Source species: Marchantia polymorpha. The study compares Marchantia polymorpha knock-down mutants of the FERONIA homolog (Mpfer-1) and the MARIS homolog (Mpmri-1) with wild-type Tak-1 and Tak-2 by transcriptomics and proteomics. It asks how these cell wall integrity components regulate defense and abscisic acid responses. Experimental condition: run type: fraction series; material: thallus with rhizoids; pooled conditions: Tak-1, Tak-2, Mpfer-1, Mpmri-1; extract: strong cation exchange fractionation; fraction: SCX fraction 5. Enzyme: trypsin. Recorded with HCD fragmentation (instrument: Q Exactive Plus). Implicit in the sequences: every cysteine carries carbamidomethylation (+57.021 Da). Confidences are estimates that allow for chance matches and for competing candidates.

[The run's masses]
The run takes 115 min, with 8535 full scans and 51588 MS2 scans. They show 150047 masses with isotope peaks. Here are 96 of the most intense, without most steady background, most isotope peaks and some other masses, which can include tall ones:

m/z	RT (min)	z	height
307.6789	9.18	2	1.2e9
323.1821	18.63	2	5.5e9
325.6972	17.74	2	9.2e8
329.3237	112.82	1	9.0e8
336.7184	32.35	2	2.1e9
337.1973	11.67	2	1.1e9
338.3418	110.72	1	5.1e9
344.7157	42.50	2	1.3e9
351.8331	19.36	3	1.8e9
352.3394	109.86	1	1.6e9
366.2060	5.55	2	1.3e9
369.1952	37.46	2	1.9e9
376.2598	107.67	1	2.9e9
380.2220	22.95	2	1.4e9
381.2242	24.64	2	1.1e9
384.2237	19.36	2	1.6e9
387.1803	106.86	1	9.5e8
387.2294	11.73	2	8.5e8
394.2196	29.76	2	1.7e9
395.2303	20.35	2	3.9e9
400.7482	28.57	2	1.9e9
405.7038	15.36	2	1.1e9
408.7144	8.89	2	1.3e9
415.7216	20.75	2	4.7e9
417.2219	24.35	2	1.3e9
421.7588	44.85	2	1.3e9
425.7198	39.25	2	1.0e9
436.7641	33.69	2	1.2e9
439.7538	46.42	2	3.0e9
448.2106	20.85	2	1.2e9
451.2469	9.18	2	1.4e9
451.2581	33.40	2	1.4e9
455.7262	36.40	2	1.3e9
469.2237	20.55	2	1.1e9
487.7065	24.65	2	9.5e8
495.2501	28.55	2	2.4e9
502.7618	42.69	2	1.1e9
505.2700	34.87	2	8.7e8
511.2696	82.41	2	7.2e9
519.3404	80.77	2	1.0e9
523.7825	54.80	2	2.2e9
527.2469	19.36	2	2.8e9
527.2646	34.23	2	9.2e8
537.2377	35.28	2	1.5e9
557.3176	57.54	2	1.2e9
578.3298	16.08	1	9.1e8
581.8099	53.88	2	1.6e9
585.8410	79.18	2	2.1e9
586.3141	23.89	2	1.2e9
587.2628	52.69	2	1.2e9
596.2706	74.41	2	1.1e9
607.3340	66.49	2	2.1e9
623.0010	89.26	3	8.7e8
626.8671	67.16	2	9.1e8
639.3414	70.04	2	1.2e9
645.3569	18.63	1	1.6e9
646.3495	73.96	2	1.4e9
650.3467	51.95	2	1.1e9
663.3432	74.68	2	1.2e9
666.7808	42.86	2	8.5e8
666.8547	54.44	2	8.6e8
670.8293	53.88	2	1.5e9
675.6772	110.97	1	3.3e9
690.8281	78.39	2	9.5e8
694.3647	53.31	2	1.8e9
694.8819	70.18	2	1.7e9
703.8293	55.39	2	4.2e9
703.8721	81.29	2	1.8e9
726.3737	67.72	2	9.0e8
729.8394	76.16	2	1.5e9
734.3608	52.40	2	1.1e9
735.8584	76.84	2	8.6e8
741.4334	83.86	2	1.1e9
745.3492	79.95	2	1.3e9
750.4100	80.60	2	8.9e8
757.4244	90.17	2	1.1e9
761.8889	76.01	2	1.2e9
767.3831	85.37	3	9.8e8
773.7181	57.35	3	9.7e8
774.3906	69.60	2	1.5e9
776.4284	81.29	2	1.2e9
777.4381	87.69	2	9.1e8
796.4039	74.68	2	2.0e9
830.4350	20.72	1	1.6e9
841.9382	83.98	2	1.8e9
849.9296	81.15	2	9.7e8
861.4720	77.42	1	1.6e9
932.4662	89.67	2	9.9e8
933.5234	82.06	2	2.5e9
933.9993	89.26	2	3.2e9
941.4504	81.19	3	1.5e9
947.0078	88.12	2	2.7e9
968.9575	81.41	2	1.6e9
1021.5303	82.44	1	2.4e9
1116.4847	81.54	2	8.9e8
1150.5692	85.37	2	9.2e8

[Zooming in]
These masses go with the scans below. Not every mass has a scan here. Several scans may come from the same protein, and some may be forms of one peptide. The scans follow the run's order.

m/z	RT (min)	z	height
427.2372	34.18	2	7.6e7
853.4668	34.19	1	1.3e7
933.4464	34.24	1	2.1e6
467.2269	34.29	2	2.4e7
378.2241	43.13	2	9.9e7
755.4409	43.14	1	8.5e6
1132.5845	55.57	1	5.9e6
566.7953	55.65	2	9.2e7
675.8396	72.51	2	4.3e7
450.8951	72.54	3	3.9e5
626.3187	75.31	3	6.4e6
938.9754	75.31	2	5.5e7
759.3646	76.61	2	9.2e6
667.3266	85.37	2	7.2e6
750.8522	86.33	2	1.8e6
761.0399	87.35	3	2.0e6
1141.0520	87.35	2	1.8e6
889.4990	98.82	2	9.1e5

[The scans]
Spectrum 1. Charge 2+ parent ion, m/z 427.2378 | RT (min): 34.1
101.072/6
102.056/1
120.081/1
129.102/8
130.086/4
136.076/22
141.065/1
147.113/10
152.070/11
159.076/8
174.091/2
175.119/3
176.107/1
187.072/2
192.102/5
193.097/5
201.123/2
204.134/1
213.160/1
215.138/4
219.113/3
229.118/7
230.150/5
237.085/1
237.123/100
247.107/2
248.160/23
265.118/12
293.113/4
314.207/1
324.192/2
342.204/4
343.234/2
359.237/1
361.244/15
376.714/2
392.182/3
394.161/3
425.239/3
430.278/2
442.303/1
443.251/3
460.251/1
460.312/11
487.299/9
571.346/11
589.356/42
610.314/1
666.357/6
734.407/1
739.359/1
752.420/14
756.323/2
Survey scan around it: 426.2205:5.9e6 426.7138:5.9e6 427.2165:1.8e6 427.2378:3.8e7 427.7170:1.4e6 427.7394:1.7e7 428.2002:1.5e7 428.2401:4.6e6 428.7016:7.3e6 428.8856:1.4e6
Best hit: TYEVLTK
Posterior probability: 0.99
From: glutamate synthase (NADH) (Mp_1g25420, A0AAF6AU64)
Fragment ions: 147.113 is y1+, 248.160 is y2+, 361.244 is y3+, 460.312 is y4+, 589.356 is y5+, 752.420 is y6+, 376.714 is y6++, 265.118 is b2+, 394.161 is b3+, 129.102 is y1-H2O+, 130.086 is y1-NH3+, 230.150 is y2-H2O+, 343.234 is y3-H2O+, 442.303 is y4-H2O+, 571.346 is y5-H2O+, 734.407 is y6-H2O+, 247.107 is b2-H2O+, 237.123 is a2+, 201.123 is int. EV-CO, 213.160 is int. VL, 215.138 is int. LT, 229.118 is int. EV, 293.113 is int. YE, 314.207 is int. VLT, 324.192 is int. EVL-H2O, 342.204 is int. EVL, 392.182 is int. YEV, 443.251 is int. EVLT, 102.056 is immonium E, 136.076 is immonium Y

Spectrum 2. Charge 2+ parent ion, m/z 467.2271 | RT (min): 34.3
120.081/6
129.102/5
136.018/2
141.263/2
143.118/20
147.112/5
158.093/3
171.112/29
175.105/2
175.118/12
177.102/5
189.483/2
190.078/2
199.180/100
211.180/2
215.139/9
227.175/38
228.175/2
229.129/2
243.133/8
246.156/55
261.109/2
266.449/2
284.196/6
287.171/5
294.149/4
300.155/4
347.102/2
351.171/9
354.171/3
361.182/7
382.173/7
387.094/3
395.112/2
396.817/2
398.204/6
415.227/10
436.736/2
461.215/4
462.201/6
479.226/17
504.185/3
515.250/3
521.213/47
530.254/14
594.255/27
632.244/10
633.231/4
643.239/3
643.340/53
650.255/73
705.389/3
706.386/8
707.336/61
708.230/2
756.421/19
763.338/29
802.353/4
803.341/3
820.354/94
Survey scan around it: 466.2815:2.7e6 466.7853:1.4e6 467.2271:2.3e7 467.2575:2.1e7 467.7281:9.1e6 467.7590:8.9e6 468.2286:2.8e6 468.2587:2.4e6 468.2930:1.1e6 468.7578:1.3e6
Best hit: LGLECDAR
Posterior probability: 0.99
From: glutamate synthase (NADH) (Mp_1g25420, A0AAF6AU64)
Fragment ions: 175.118 is y1+, 246.156 is y2+, 361.182 is y3+, 521.213 is y4+, 261.109 is y4++, 650.255 is y5+, 763.338 is y6+, 382.173 is y6++, 820.354 is y7+, 171.112 is b2+, 284.196 is b3+, 158.093 is y1-NH3+, 229.129 is y2-NH3+, 504.185 is y4-NH3+, 632.244 is y5-H2O+, 633.231 is y5-NH3+, 802.353 is y7-H2O+, 143.118 is a2+, 215.139 is int. LE-CO, 243.133 is int. LE, 300.155 is int. GLE, 347.102 is int. CDA
Probable second peptide in the scan: ILIDQGM(ox)K/2 at m/z 467.26, with 147.112 is y1+, 227.175 is b2+, 294.149 is y2+, 351.171 is y3+, 479.226 is y4+, 594.255 is y5+, 707.336 is y6+

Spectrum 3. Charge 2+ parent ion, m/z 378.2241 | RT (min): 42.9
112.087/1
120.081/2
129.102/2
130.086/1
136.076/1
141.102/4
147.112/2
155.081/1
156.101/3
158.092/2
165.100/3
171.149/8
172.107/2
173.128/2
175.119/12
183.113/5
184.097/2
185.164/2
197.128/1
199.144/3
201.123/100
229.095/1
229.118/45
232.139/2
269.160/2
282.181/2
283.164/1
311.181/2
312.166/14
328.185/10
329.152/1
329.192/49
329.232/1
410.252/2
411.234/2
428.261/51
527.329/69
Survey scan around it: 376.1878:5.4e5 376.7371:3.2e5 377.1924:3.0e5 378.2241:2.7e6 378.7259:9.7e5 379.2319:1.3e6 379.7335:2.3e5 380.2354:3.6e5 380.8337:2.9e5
Best hit: DLVVPGR
Posterior probability: 0.99
From: glutamate synthase (NADH) (Mp_1g25420, A0AAF6AU64)
Fragment ions: 175.119 is y1+, 232.139 is y2+, 329.192 is y3+, 428.261 is y4+, 527.329 is y5+, 229.118 is b2+, 328.185 is b3+, 158.092 is y1-NH3+, 311.181 is y3-H2O+, 312.166 is y3-NH3+, 410.252 is y4-H2O+, 411.234 is y4-NH3+, 201.123 is a2+, 155.081 is int. PG, 171.149 is int. VV-CO, 197.128 is int. VP, 199.144 is int. VV, 112.087 is immonium R-NH3

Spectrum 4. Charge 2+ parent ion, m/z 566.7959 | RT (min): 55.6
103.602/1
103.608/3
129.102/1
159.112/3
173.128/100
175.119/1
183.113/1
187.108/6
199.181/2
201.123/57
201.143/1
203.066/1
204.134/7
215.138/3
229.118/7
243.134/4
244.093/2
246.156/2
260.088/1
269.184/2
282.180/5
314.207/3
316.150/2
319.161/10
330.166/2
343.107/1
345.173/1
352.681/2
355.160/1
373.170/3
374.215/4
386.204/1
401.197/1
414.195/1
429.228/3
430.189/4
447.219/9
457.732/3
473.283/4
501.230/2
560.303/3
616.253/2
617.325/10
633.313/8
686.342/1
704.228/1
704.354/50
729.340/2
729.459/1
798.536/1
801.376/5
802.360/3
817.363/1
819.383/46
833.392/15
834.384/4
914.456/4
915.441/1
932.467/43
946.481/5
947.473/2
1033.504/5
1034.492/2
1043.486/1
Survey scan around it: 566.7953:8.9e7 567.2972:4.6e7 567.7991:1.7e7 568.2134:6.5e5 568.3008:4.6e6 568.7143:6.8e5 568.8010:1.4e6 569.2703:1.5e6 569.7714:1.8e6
Best hit: SLLDSGLQDGK
Posterior probability: 0.99
From: glutamate synthase (NADH) (Mp_1g25420, A0AAF6AU64)
Fragment ions: 204.134 is y2+, 319.161 is y3+, 447.219 is y4+, 560.303 is y5+, 617.325 is y6+, 704.354 is y7+, 352.681 is y7++, 819.383 is y8+, 932.467 is y9+, 201.123 is b2+, 314.207 is b3+, 129.102 is y1-H2O+, 187.108 is y2-NH3+, 430.189 is y4-NH3+, 686.342 is y7-H2O+, 801.376 is y8-H2O+, 802.360 is y8-NH3+, 914.456 is y9-H2O+, 915.441 is y9-NH3+, 457.732 is y9-H2O++, 183.113 is b2-H2O+, 173.128 is a2+, 203.066 is int. DS, 229.118 is int. LD, 244.093 is int. QD, 260.088 is int. DSG, 316.150 is int. LDS, 373.170 is int. LDSG, 386.204 is int. SGLQ, 414.195 is int. GLQD
Probable second peptide in the scan: VSLEACVQAR/2 at m/z 566.79, with 175.119 is y1+, 246.156 is y2+, 374.215 is y3+, 473.283 is y4+, 633.313 is y5+, 833.392 is y7+, 946.481 is y8+, 1033.504 is y9+

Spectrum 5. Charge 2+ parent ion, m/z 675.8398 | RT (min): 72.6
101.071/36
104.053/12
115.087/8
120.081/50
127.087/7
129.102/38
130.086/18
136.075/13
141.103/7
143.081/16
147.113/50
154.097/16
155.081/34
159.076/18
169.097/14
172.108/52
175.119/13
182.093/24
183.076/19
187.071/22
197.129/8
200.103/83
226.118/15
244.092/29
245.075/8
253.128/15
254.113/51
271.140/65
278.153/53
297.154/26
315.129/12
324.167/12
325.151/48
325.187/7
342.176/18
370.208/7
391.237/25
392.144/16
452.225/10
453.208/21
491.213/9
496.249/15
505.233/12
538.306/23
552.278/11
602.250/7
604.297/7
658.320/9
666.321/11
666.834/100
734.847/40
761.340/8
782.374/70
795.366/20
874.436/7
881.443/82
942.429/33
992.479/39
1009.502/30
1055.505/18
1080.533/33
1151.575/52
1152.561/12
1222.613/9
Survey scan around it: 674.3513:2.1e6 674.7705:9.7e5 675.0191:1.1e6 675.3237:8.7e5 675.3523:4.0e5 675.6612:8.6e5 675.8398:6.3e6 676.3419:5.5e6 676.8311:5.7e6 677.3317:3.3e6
Best hit: QAAAQVDEFIMK
Posterior probability: 0.99
From: glutamate synthase (NADH) (Mp_1g25420, A0AAF6AU64)
Fragment ions: 147.113 is y1+, 278.153 is y2+, 391.237 is y3+, 538.306 is y4+, 782.374 is y6+, 881.443 is y7+, 1009.502 is y8+, 1080.533 is y9+, 1151.575 is y10+, 1222.613 is y11+, 200.103 is b2+, 271.140 is b3+, 342.176 is b4+, 129.102 is y1-H2O+, 130.086 is y1-NH3+, 992.479 is y8-NH3+, 496.249 is y8-H2O++, 182.093 is b2-H2O+, 183.076 is b2-NH3+, 253.128 is b3-H2O+, 254.113 is b3-NH3+, 324.167 is b4-H2O+, 325.151 is b4-NH3+, 452.225 is b5-H2O+, 453.208 is b5-NH3+, 552.278 is b6-NH3+, 666.321 is b7-H2O+, 795.366 is b8-H2O+, 942.429 is b9-H2O+, 1055.505 is b10-H2O+, 101.071 is a1+, 172.108 is a2+, 666.834 is precursor-H2O++, 115.087 is int. AA-CO, 143.081 is int. AA, 245.075 is int. DE, 370.208 is int. AAQV, 392.144 is int. DEF, 491.213 is int. VDEF, 104.053 is immonium M, 120.081 is immonium F

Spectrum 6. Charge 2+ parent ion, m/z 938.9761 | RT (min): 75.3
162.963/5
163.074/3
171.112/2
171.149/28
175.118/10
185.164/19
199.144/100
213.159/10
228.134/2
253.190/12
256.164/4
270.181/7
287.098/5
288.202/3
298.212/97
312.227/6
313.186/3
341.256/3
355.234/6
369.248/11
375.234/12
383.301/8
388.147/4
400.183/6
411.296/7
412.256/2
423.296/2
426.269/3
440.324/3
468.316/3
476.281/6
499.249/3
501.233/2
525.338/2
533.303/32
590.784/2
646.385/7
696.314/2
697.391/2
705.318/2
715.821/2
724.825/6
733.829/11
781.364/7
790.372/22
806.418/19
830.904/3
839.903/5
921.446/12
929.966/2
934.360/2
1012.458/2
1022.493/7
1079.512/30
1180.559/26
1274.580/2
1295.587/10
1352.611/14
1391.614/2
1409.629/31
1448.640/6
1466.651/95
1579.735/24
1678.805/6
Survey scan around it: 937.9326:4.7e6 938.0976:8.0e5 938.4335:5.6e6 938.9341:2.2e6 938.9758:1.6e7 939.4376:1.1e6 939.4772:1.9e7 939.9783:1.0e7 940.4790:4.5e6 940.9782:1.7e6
Best hit: VVVIGGGDTGTDCIGTSLR
Posterior probability: 0.99
From: glutamate synthase (NADH) (Mp_1g25420, A0AAF6AU64)
Fragment ions: 175.118 is y1+, 288.202 is y2+, 375.234 is y3+, 476.281 is y4+, 533.303 is y5+, 646.385 is y6+, 806.418 is y7+, 921.446 is y8+, 1022.493 is y9+, 1079.512 is y10+, 1180.559 is y11+, 590.784 is y11++, 1295.587 is y12+, 1352.611 is y13+, 1409.629 is y14+, 705.318 is y14++, 1466.651 is y15+, 733.829 is y15++, 1579.735 is y16+, 790.372 is y16++, 1678.805 is y17+, 839.903 is y17++, 199.144 is b2+, 298.212 is b3+, 411.296 is b4+, 468.316 is b5+, 525.338 is b6+, 697.391 is b8+, 1391.614 is y14-H2O+, 696.314 is y14-H2O++, 1448.640 is y15-H2O+, 724.825 is y15-H2O++, 781.364 is y16-H2O++, 830.904 is y17-H2O++, 171.149 is a2+, 383.301 is a4+, 440.324 is a5+, 929.966 is precursor-H2O++, 171.112 is int. IG, 185.164 is int. VI-CO, 213.159 is int. VI, 228.134 is int. IGG, 270.181 is int. VIG, 287.098 is int. GGGD, 312.227 is int. VVI, 369.248 is int. VVIG

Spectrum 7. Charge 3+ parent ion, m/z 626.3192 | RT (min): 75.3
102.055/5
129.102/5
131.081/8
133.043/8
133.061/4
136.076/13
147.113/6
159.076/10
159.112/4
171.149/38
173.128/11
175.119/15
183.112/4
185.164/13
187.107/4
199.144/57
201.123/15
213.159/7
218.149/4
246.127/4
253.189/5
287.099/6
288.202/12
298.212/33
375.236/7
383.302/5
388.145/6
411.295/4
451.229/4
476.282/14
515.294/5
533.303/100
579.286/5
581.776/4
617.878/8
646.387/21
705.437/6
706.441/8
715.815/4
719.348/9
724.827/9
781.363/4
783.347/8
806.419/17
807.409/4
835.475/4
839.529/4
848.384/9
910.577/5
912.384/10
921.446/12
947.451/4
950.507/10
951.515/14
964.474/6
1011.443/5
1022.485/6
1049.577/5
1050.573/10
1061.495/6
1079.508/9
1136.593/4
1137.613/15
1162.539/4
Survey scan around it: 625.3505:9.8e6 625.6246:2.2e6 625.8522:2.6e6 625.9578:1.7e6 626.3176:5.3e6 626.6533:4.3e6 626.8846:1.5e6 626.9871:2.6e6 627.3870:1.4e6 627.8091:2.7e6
Same neutral mass as scan 6, in a different charge state and at about the same time. The peaks in common include that scan's y3+, y4+, y5+, y6+, y7+, y8+, y9+ and y10+.
Best hit: VVVIGGGDTGTDCIGTSLR
Posterior probability: 0.99
From: glutamate synthase (NADH) (Mp_1g25420, A0AAF6AU64)
Fragment ions: 175.119 is y1+, 288.202 is y2+, 375.236 is y3+, 476.282 is y4+, 533.303 is y5+, 646.387 is y6+, 806.419 is y7+, 921.446 is y8+, 1022.485 is y9+, 1079.508 is y10+, 199.144 is b2+, 298.212 is b3+, 411.295 is b4+, 515.294 is y5-H2O+, 1061.495 is y10-H2O+, 581.776 is y11-H2O++, 724.827 is y15-H2O++, 781.363 is y16-H2O++, 171.149 is a2+, 383.302 is a4+, 173.128 is int. SL-CO, 183.112 is int. SL-H2O, 185.164 is int. VI-CO, 201.123 is int. SL, 213.159 is int. VI, 287.099 is int. GGGD, 133.043 is immonium C(cam)
Probable second peptide in the scan: SAENSLYVVEGM(ox)QFER/3 at m/z 625.63, with 159.076 is b2+, 451.229 is y3+, 579.286 is y4+, 783.347 is y6+, 912.384 is y7+

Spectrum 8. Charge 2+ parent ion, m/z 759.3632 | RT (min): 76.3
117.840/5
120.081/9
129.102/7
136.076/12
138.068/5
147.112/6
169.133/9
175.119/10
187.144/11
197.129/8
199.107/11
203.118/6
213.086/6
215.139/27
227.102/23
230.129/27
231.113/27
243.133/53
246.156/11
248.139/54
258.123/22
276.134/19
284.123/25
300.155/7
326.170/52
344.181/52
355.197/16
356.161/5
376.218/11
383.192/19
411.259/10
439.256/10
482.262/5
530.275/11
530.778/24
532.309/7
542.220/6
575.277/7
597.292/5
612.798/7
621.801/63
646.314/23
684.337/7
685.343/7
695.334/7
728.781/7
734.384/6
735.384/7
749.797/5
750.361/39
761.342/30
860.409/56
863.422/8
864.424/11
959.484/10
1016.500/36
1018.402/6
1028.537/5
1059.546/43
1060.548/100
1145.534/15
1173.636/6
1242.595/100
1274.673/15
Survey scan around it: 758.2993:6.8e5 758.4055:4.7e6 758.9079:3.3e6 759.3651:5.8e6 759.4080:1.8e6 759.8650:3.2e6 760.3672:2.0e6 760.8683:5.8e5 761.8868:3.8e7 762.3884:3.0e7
Best hit: QFPEGVVDAAEEAR
Posterior probability: 0.99
From: glutamate synthase (NADH) (Mp_1g25420, A0AAF6AU64)
Fragment ions: 175.119 is y1+, 246.156 is y2+, 575.277 is y5+, 646.314 is y6+, 761.342 is y7+, 860.409 is y8+, 959.484 is y9+, 1016.500 is y10+, 1145.534 is y11+, 1242.595 is y12+, 621.801 is y12++, 695.334 is y13++, 276.134 is b2+, 612.798 is y12-H2O++, 258.123 is b2-H2O+, 356.161 is b3-NH3+, 542.220 is b5-NH3+, 248.139 is a2+, 750.361 is precursor-H2O++, 199.107 is int. PE-CO, 227.102 is int. PE, 284.123 is int. PEG, 383.192 is int. PEGV, 482.262 is int. PEGVV, 120.081 is immonium F

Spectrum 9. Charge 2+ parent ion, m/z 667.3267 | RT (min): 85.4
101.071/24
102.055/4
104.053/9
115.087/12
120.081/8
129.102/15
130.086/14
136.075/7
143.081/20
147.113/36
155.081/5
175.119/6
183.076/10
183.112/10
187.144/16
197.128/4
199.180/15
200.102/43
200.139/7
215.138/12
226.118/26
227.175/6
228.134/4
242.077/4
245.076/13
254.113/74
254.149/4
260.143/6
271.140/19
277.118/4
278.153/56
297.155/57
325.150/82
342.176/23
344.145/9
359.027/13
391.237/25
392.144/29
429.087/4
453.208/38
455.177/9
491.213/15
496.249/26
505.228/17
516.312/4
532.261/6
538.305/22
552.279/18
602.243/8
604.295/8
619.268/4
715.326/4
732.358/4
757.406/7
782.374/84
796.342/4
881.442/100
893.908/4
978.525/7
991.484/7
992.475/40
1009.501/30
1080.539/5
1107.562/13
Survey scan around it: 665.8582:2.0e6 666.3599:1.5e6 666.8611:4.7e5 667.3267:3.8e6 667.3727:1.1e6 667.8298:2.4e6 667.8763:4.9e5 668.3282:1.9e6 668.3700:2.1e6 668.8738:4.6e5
Against scan 5, this peptide measures about 17.03 Da lighter. The peaks in common include that scan's y1+, y2+, y3+, y4+, y6+, y7+, y8+ and y9+. Shifted by that mass: that scan's b2+ to 183.076, b3+ to 254.113, b4+ to 325.150.
Best hit: (pyro)-QAAAQVDEFIMK
Posterior probability: 0.99
From: glutamate synthase (NADH) (Mp_1g25420, A0AAF6AU64)
Fragment ions: 147.113 is y1+, 278.153 is y2+, 391.237 is y3+, 538.305 is y4+, 782.374 is y6+, 881.442 is y7+, 1009.501 is y8+, 1080.539 is y9+, 183.076 is b2+, 254.113 is b3+, 325.150 is b4+, 453.208 is b5+, 552.279 is b6+, 796.342 is b8+, 129.102 is y1-H2O+, 130.086 is y1-NH3+, 260.143 is y2-H2O+, 991.484 is y8-H2O+, 992.475 is y8-NH3+, 496.249 is y8-H2O++, 532.261 is y9-NH3++, 155.081 is a2+, 226.118 is a3+, 297.155 is a4+, 115.087 is int. AA-CO, 143.081 is int. AA, 200.102 is int. AQ, 200.139 is int. QV-CO, 228.134 is int. QV, 245.076 is int. DE, 271.140 is int. AAQ, 277.118 is int. EF, 342.176 is int. AAAQ, 344.145 is int. VDE, 392.144 is int. DEF, 491.213 is int. VDEF, 505.228 is int. DEFI, 101.071 is immonium Q, 102.055 is immonium E, 104.053 is immonium M, 120.081 is immonium F

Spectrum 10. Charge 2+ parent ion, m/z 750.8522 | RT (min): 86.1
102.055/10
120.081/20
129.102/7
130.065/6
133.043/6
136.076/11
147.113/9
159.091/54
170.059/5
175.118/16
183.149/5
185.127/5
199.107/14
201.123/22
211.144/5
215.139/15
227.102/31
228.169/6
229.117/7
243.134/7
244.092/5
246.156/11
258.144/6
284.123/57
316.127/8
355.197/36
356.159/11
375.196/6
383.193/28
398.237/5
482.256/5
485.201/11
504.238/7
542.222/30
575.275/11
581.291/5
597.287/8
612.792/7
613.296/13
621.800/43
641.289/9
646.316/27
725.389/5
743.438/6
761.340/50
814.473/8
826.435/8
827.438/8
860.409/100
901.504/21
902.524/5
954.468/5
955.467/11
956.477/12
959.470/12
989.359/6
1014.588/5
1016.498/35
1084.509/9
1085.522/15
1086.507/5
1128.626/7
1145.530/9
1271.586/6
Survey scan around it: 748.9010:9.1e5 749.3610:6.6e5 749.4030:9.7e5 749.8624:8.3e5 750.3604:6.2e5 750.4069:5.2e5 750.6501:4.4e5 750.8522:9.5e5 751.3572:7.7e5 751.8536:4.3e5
Against scan 8, the neutral mass is about 17.02 Da lighter. Shared peaks include that scan's y5+, y6+, y7+, y8+, y9+, y10+, y11+ and y12++.
Best hit: (pyro)-QFPEGVVDAAEEAR
Posterior probability: 0.99
From: glutamate synthase (NADH) (Mp_1g25420, A0AAF6AU64)
Fragment ions: 175.118 is y1+, 246.156 is y2+, 375.196 is y3+, 504.238 is y4+, 575.275 is y5+, 646.316 is y6+, 761.340 is y7+, 860.409 is y8+, 959.470 is y9+, 1016.498 is y10+, 1145.530 is y11+, 621.800 is y12++, 356.159 is b3+, 485.201 is b4+, 542.222 is b5+, 641.289 is b6+, 612.792 is y12-H2O++, 613.296 is a6+, 199.107 is int. PE-CO, 227.102 is int. PE, 284.123 is int. PEG, 383.193 is int. PEGV, 482.256 is int. PEGVV, 597.287 is int. PEGVVD, 102.055 is immonium E, 120.081 is immonium F

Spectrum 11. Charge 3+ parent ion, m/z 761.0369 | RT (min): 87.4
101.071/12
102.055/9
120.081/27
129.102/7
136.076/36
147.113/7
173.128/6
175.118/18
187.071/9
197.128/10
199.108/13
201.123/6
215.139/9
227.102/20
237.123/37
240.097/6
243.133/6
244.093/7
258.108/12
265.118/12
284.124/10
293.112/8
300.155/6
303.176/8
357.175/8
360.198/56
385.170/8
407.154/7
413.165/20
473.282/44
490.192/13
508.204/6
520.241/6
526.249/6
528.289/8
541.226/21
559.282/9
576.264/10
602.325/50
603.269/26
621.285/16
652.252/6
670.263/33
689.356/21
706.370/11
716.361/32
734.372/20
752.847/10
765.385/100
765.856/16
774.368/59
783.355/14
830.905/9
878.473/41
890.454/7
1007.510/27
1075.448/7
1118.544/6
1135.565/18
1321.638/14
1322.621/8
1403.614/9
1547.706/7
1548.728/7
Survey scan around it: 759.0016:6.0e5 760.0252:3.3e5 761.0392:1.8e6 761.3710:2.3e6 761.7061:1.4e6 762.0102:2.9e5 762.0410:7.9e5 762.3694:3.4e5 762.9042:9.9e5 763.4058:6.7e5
Best hit: TYGGELLPEGEQELYELGQR
Posterior probability: 0.99
From: Multiple inositol polyphosphate phosphatase 1 (Mp_1g01490, A0AAF6AKE1)
Fragment ions: 175.118 is y1+, 303.176 is y2+, 360.198 is y3+, 473.282 is y4+, 602.325 is y5+, 765.385 is y6+, 878.473 is y7+, 1007.510 is y8+, 1135.565 is y9+, 1321.638 is y11+, 1547.706 is y13+, 774.368 is y13++, 830.905 is y14++, 265.118 is b2+, 508.204 is b5+, 621.285 is b6+, 734.372 is b7+, 1403.614 is b13+, 1118.544 is y9-NH3+, 559.282 is y9-H2O++, 765.856 is y13-NH3++, 490.192 is b5-H2O+, 603.269 is b6-H2O+, 716.361 is b7-H2O+, 237.123 is a2+, 706.370 is a7+, 187.071 is int. GE, 199.108 is int. PE-CO, 215.139 is int. EL-CO, 227.102 is int. PE, 240.097 is int. EQ-H2O, 243.133 is int. EL, 244.093 is int. GGE, 258.108 is int. EQ, 284.124 is int. PEG, 293.112 is int. YE, 300.155 is int. GEL, 357.175 is int. GGEL, 407.154 is int. YGGE, 413.165 is int. PEGE, 541.226 is int. PEGEQ, 670.263 is int. PEGEQE, 101.071 is immonium Q, 102.055 is immonium E, 136.076 is immonium Y

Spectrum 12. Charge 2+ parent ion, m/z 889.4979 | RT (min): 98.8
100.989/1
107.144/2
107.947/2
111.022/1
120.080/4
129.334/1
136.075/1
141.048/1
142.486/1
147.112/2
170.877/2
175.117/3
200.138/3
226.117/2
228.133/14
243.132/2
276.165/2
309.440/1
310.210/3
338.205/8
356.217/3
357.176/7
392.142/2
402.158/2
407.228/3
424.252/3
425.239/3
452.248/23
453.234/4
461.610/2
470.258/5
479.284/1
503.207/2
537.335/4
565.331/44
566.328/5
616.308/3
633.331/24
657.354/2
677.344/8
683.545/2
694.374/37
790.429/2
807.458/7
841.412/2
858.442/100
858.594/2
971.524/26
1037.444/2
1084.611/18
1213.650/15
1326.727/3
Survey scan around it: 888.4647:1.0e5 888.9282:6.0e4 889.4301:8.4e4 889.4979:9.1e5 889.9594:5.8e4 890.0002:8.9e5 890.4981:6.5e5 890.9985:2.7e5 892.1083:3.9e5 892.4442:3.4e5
Best hit: (pyro)-QLINLELLPQPPYTR
Posterior probability: 0.99
From: glutamate synthase (NADH) (Mp_1g25420, A0AAF6AU64)
Fragment ions: 175.117 is y1+, 276.165 is y2+, 633.331 is y5+, 858.442 is y7+, 971.524 is y8+, 1084.611 is y9+, 1213.650 is y10+, 1326.727 is y11+, 338.205 is b3+, 452.248 is b4+, 565.331 is b5+, 694.374 is b6+, 807.458 is b7+, 616.308 is y5-NH3+, 841.412 is y7-NH3+, 677.344 is b6-NH3+, 790.429 is b7-NH3+, 310.210 is a3+, 424.252 is a4+, 537.335 is a5+, 200.138 is int. IN-CO, 226.117 is int. PQ, 228.133 is int. IN, 243.132 is int. LE, 356.217 is int. LEL, 357.176 is int. NLE, 470.258 is int. INLE, 136.075 is immonium Y

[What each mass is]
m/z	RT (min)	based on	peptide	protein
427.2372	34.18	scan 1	TYEVLTK	glutamate synthase (NADH) (A0AAF6AU64)
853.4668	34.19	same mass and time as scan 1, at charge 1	TYEVLTK	glutamate synthase (NADH) (A0AAF6AU64)
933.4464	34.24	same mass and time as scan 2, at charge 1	LGLECDAR	glutamate synthase (NADH) (A0AAF6AU64)
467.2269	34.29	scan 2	LGLECDAR	glutamate synthase (NADH) (A0AAF6AU64)
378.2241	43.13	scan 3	DLVVPGR	glutamate synthase (NADH) (A0AAF6AU64)
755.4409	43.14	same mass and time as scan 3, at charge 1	DLVVPGR	glutamate synthase (NADH) (A0AAF6AU64)
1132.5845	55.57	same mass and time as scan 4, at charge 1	SLLDSGLQDGK	glutamate synthase (NADH) (A0AAF6AU64)
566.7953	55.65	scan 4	SLLDSGLQDGK	glutamate synthase (NADH) (A0AAF6AU64)
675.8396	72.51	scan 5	QAAAQVDEFIMK	glutamate synthase (NADH) (A0AAF6AU64)
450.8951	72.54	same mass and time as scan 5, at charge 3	QAAAQVDEFIMK	glutamate synthase (NADH) (A0AAF6AU64)
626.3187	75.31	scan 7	VVVIGGGDTGTDCIGTSLR	glutamate synthase (NADH) (A0AAF6AU64)
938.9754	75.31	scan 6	VVVIGGGDTGTDCIGTSLR	glutamate synthase (NADH) (A0AAF6AU64)
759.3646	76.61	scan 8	QFPEGVVDAAEEAR	glutamate synthase (NADH) (A0AAF6AU64)
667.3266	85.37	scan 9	(pyro)-QAAAQVDEFIMK	glutamate synthase (NADH) (A0AAF6AU64)
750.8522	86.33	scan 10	(pyro)-QFPEGVVDAAEEAR	glutamate synthase (NADH) (A0AAF6AU64)
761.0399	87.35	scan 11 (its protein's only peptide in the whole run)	TYGGELLPEGEQELYELGQR	Multiple inositol polyphosphate phosphatase 1 (A0AAF6AKE1) (rests on one peptide)
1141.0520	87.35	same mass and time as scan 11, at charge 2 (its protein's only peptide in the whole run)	TYGGELLPEGEQELYELGQR	Multiple inositol polyphosphate phosphatase 1 (A0AAF6AKE1) (rests on one peptide)
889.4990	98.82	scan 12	(pyro)-QLINLELLPQPPYTR	glutamate synthase (NADH) (A0AAF6AU64)

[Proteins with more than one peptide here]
- Scans 1, 2, 3, 4, 5, 6, 7, 8, 9, 10 and 12: 8 peptides of glutamate synthase (NADH) (Mp_1g25420, A0AAF6AU64). These scans cover residues 1991-1997, 2015-2025, 2034-2052, 2057-2071, 2103-2109, 2171-2178, 2217-2228 and 2278-2291 of its 2331 residues.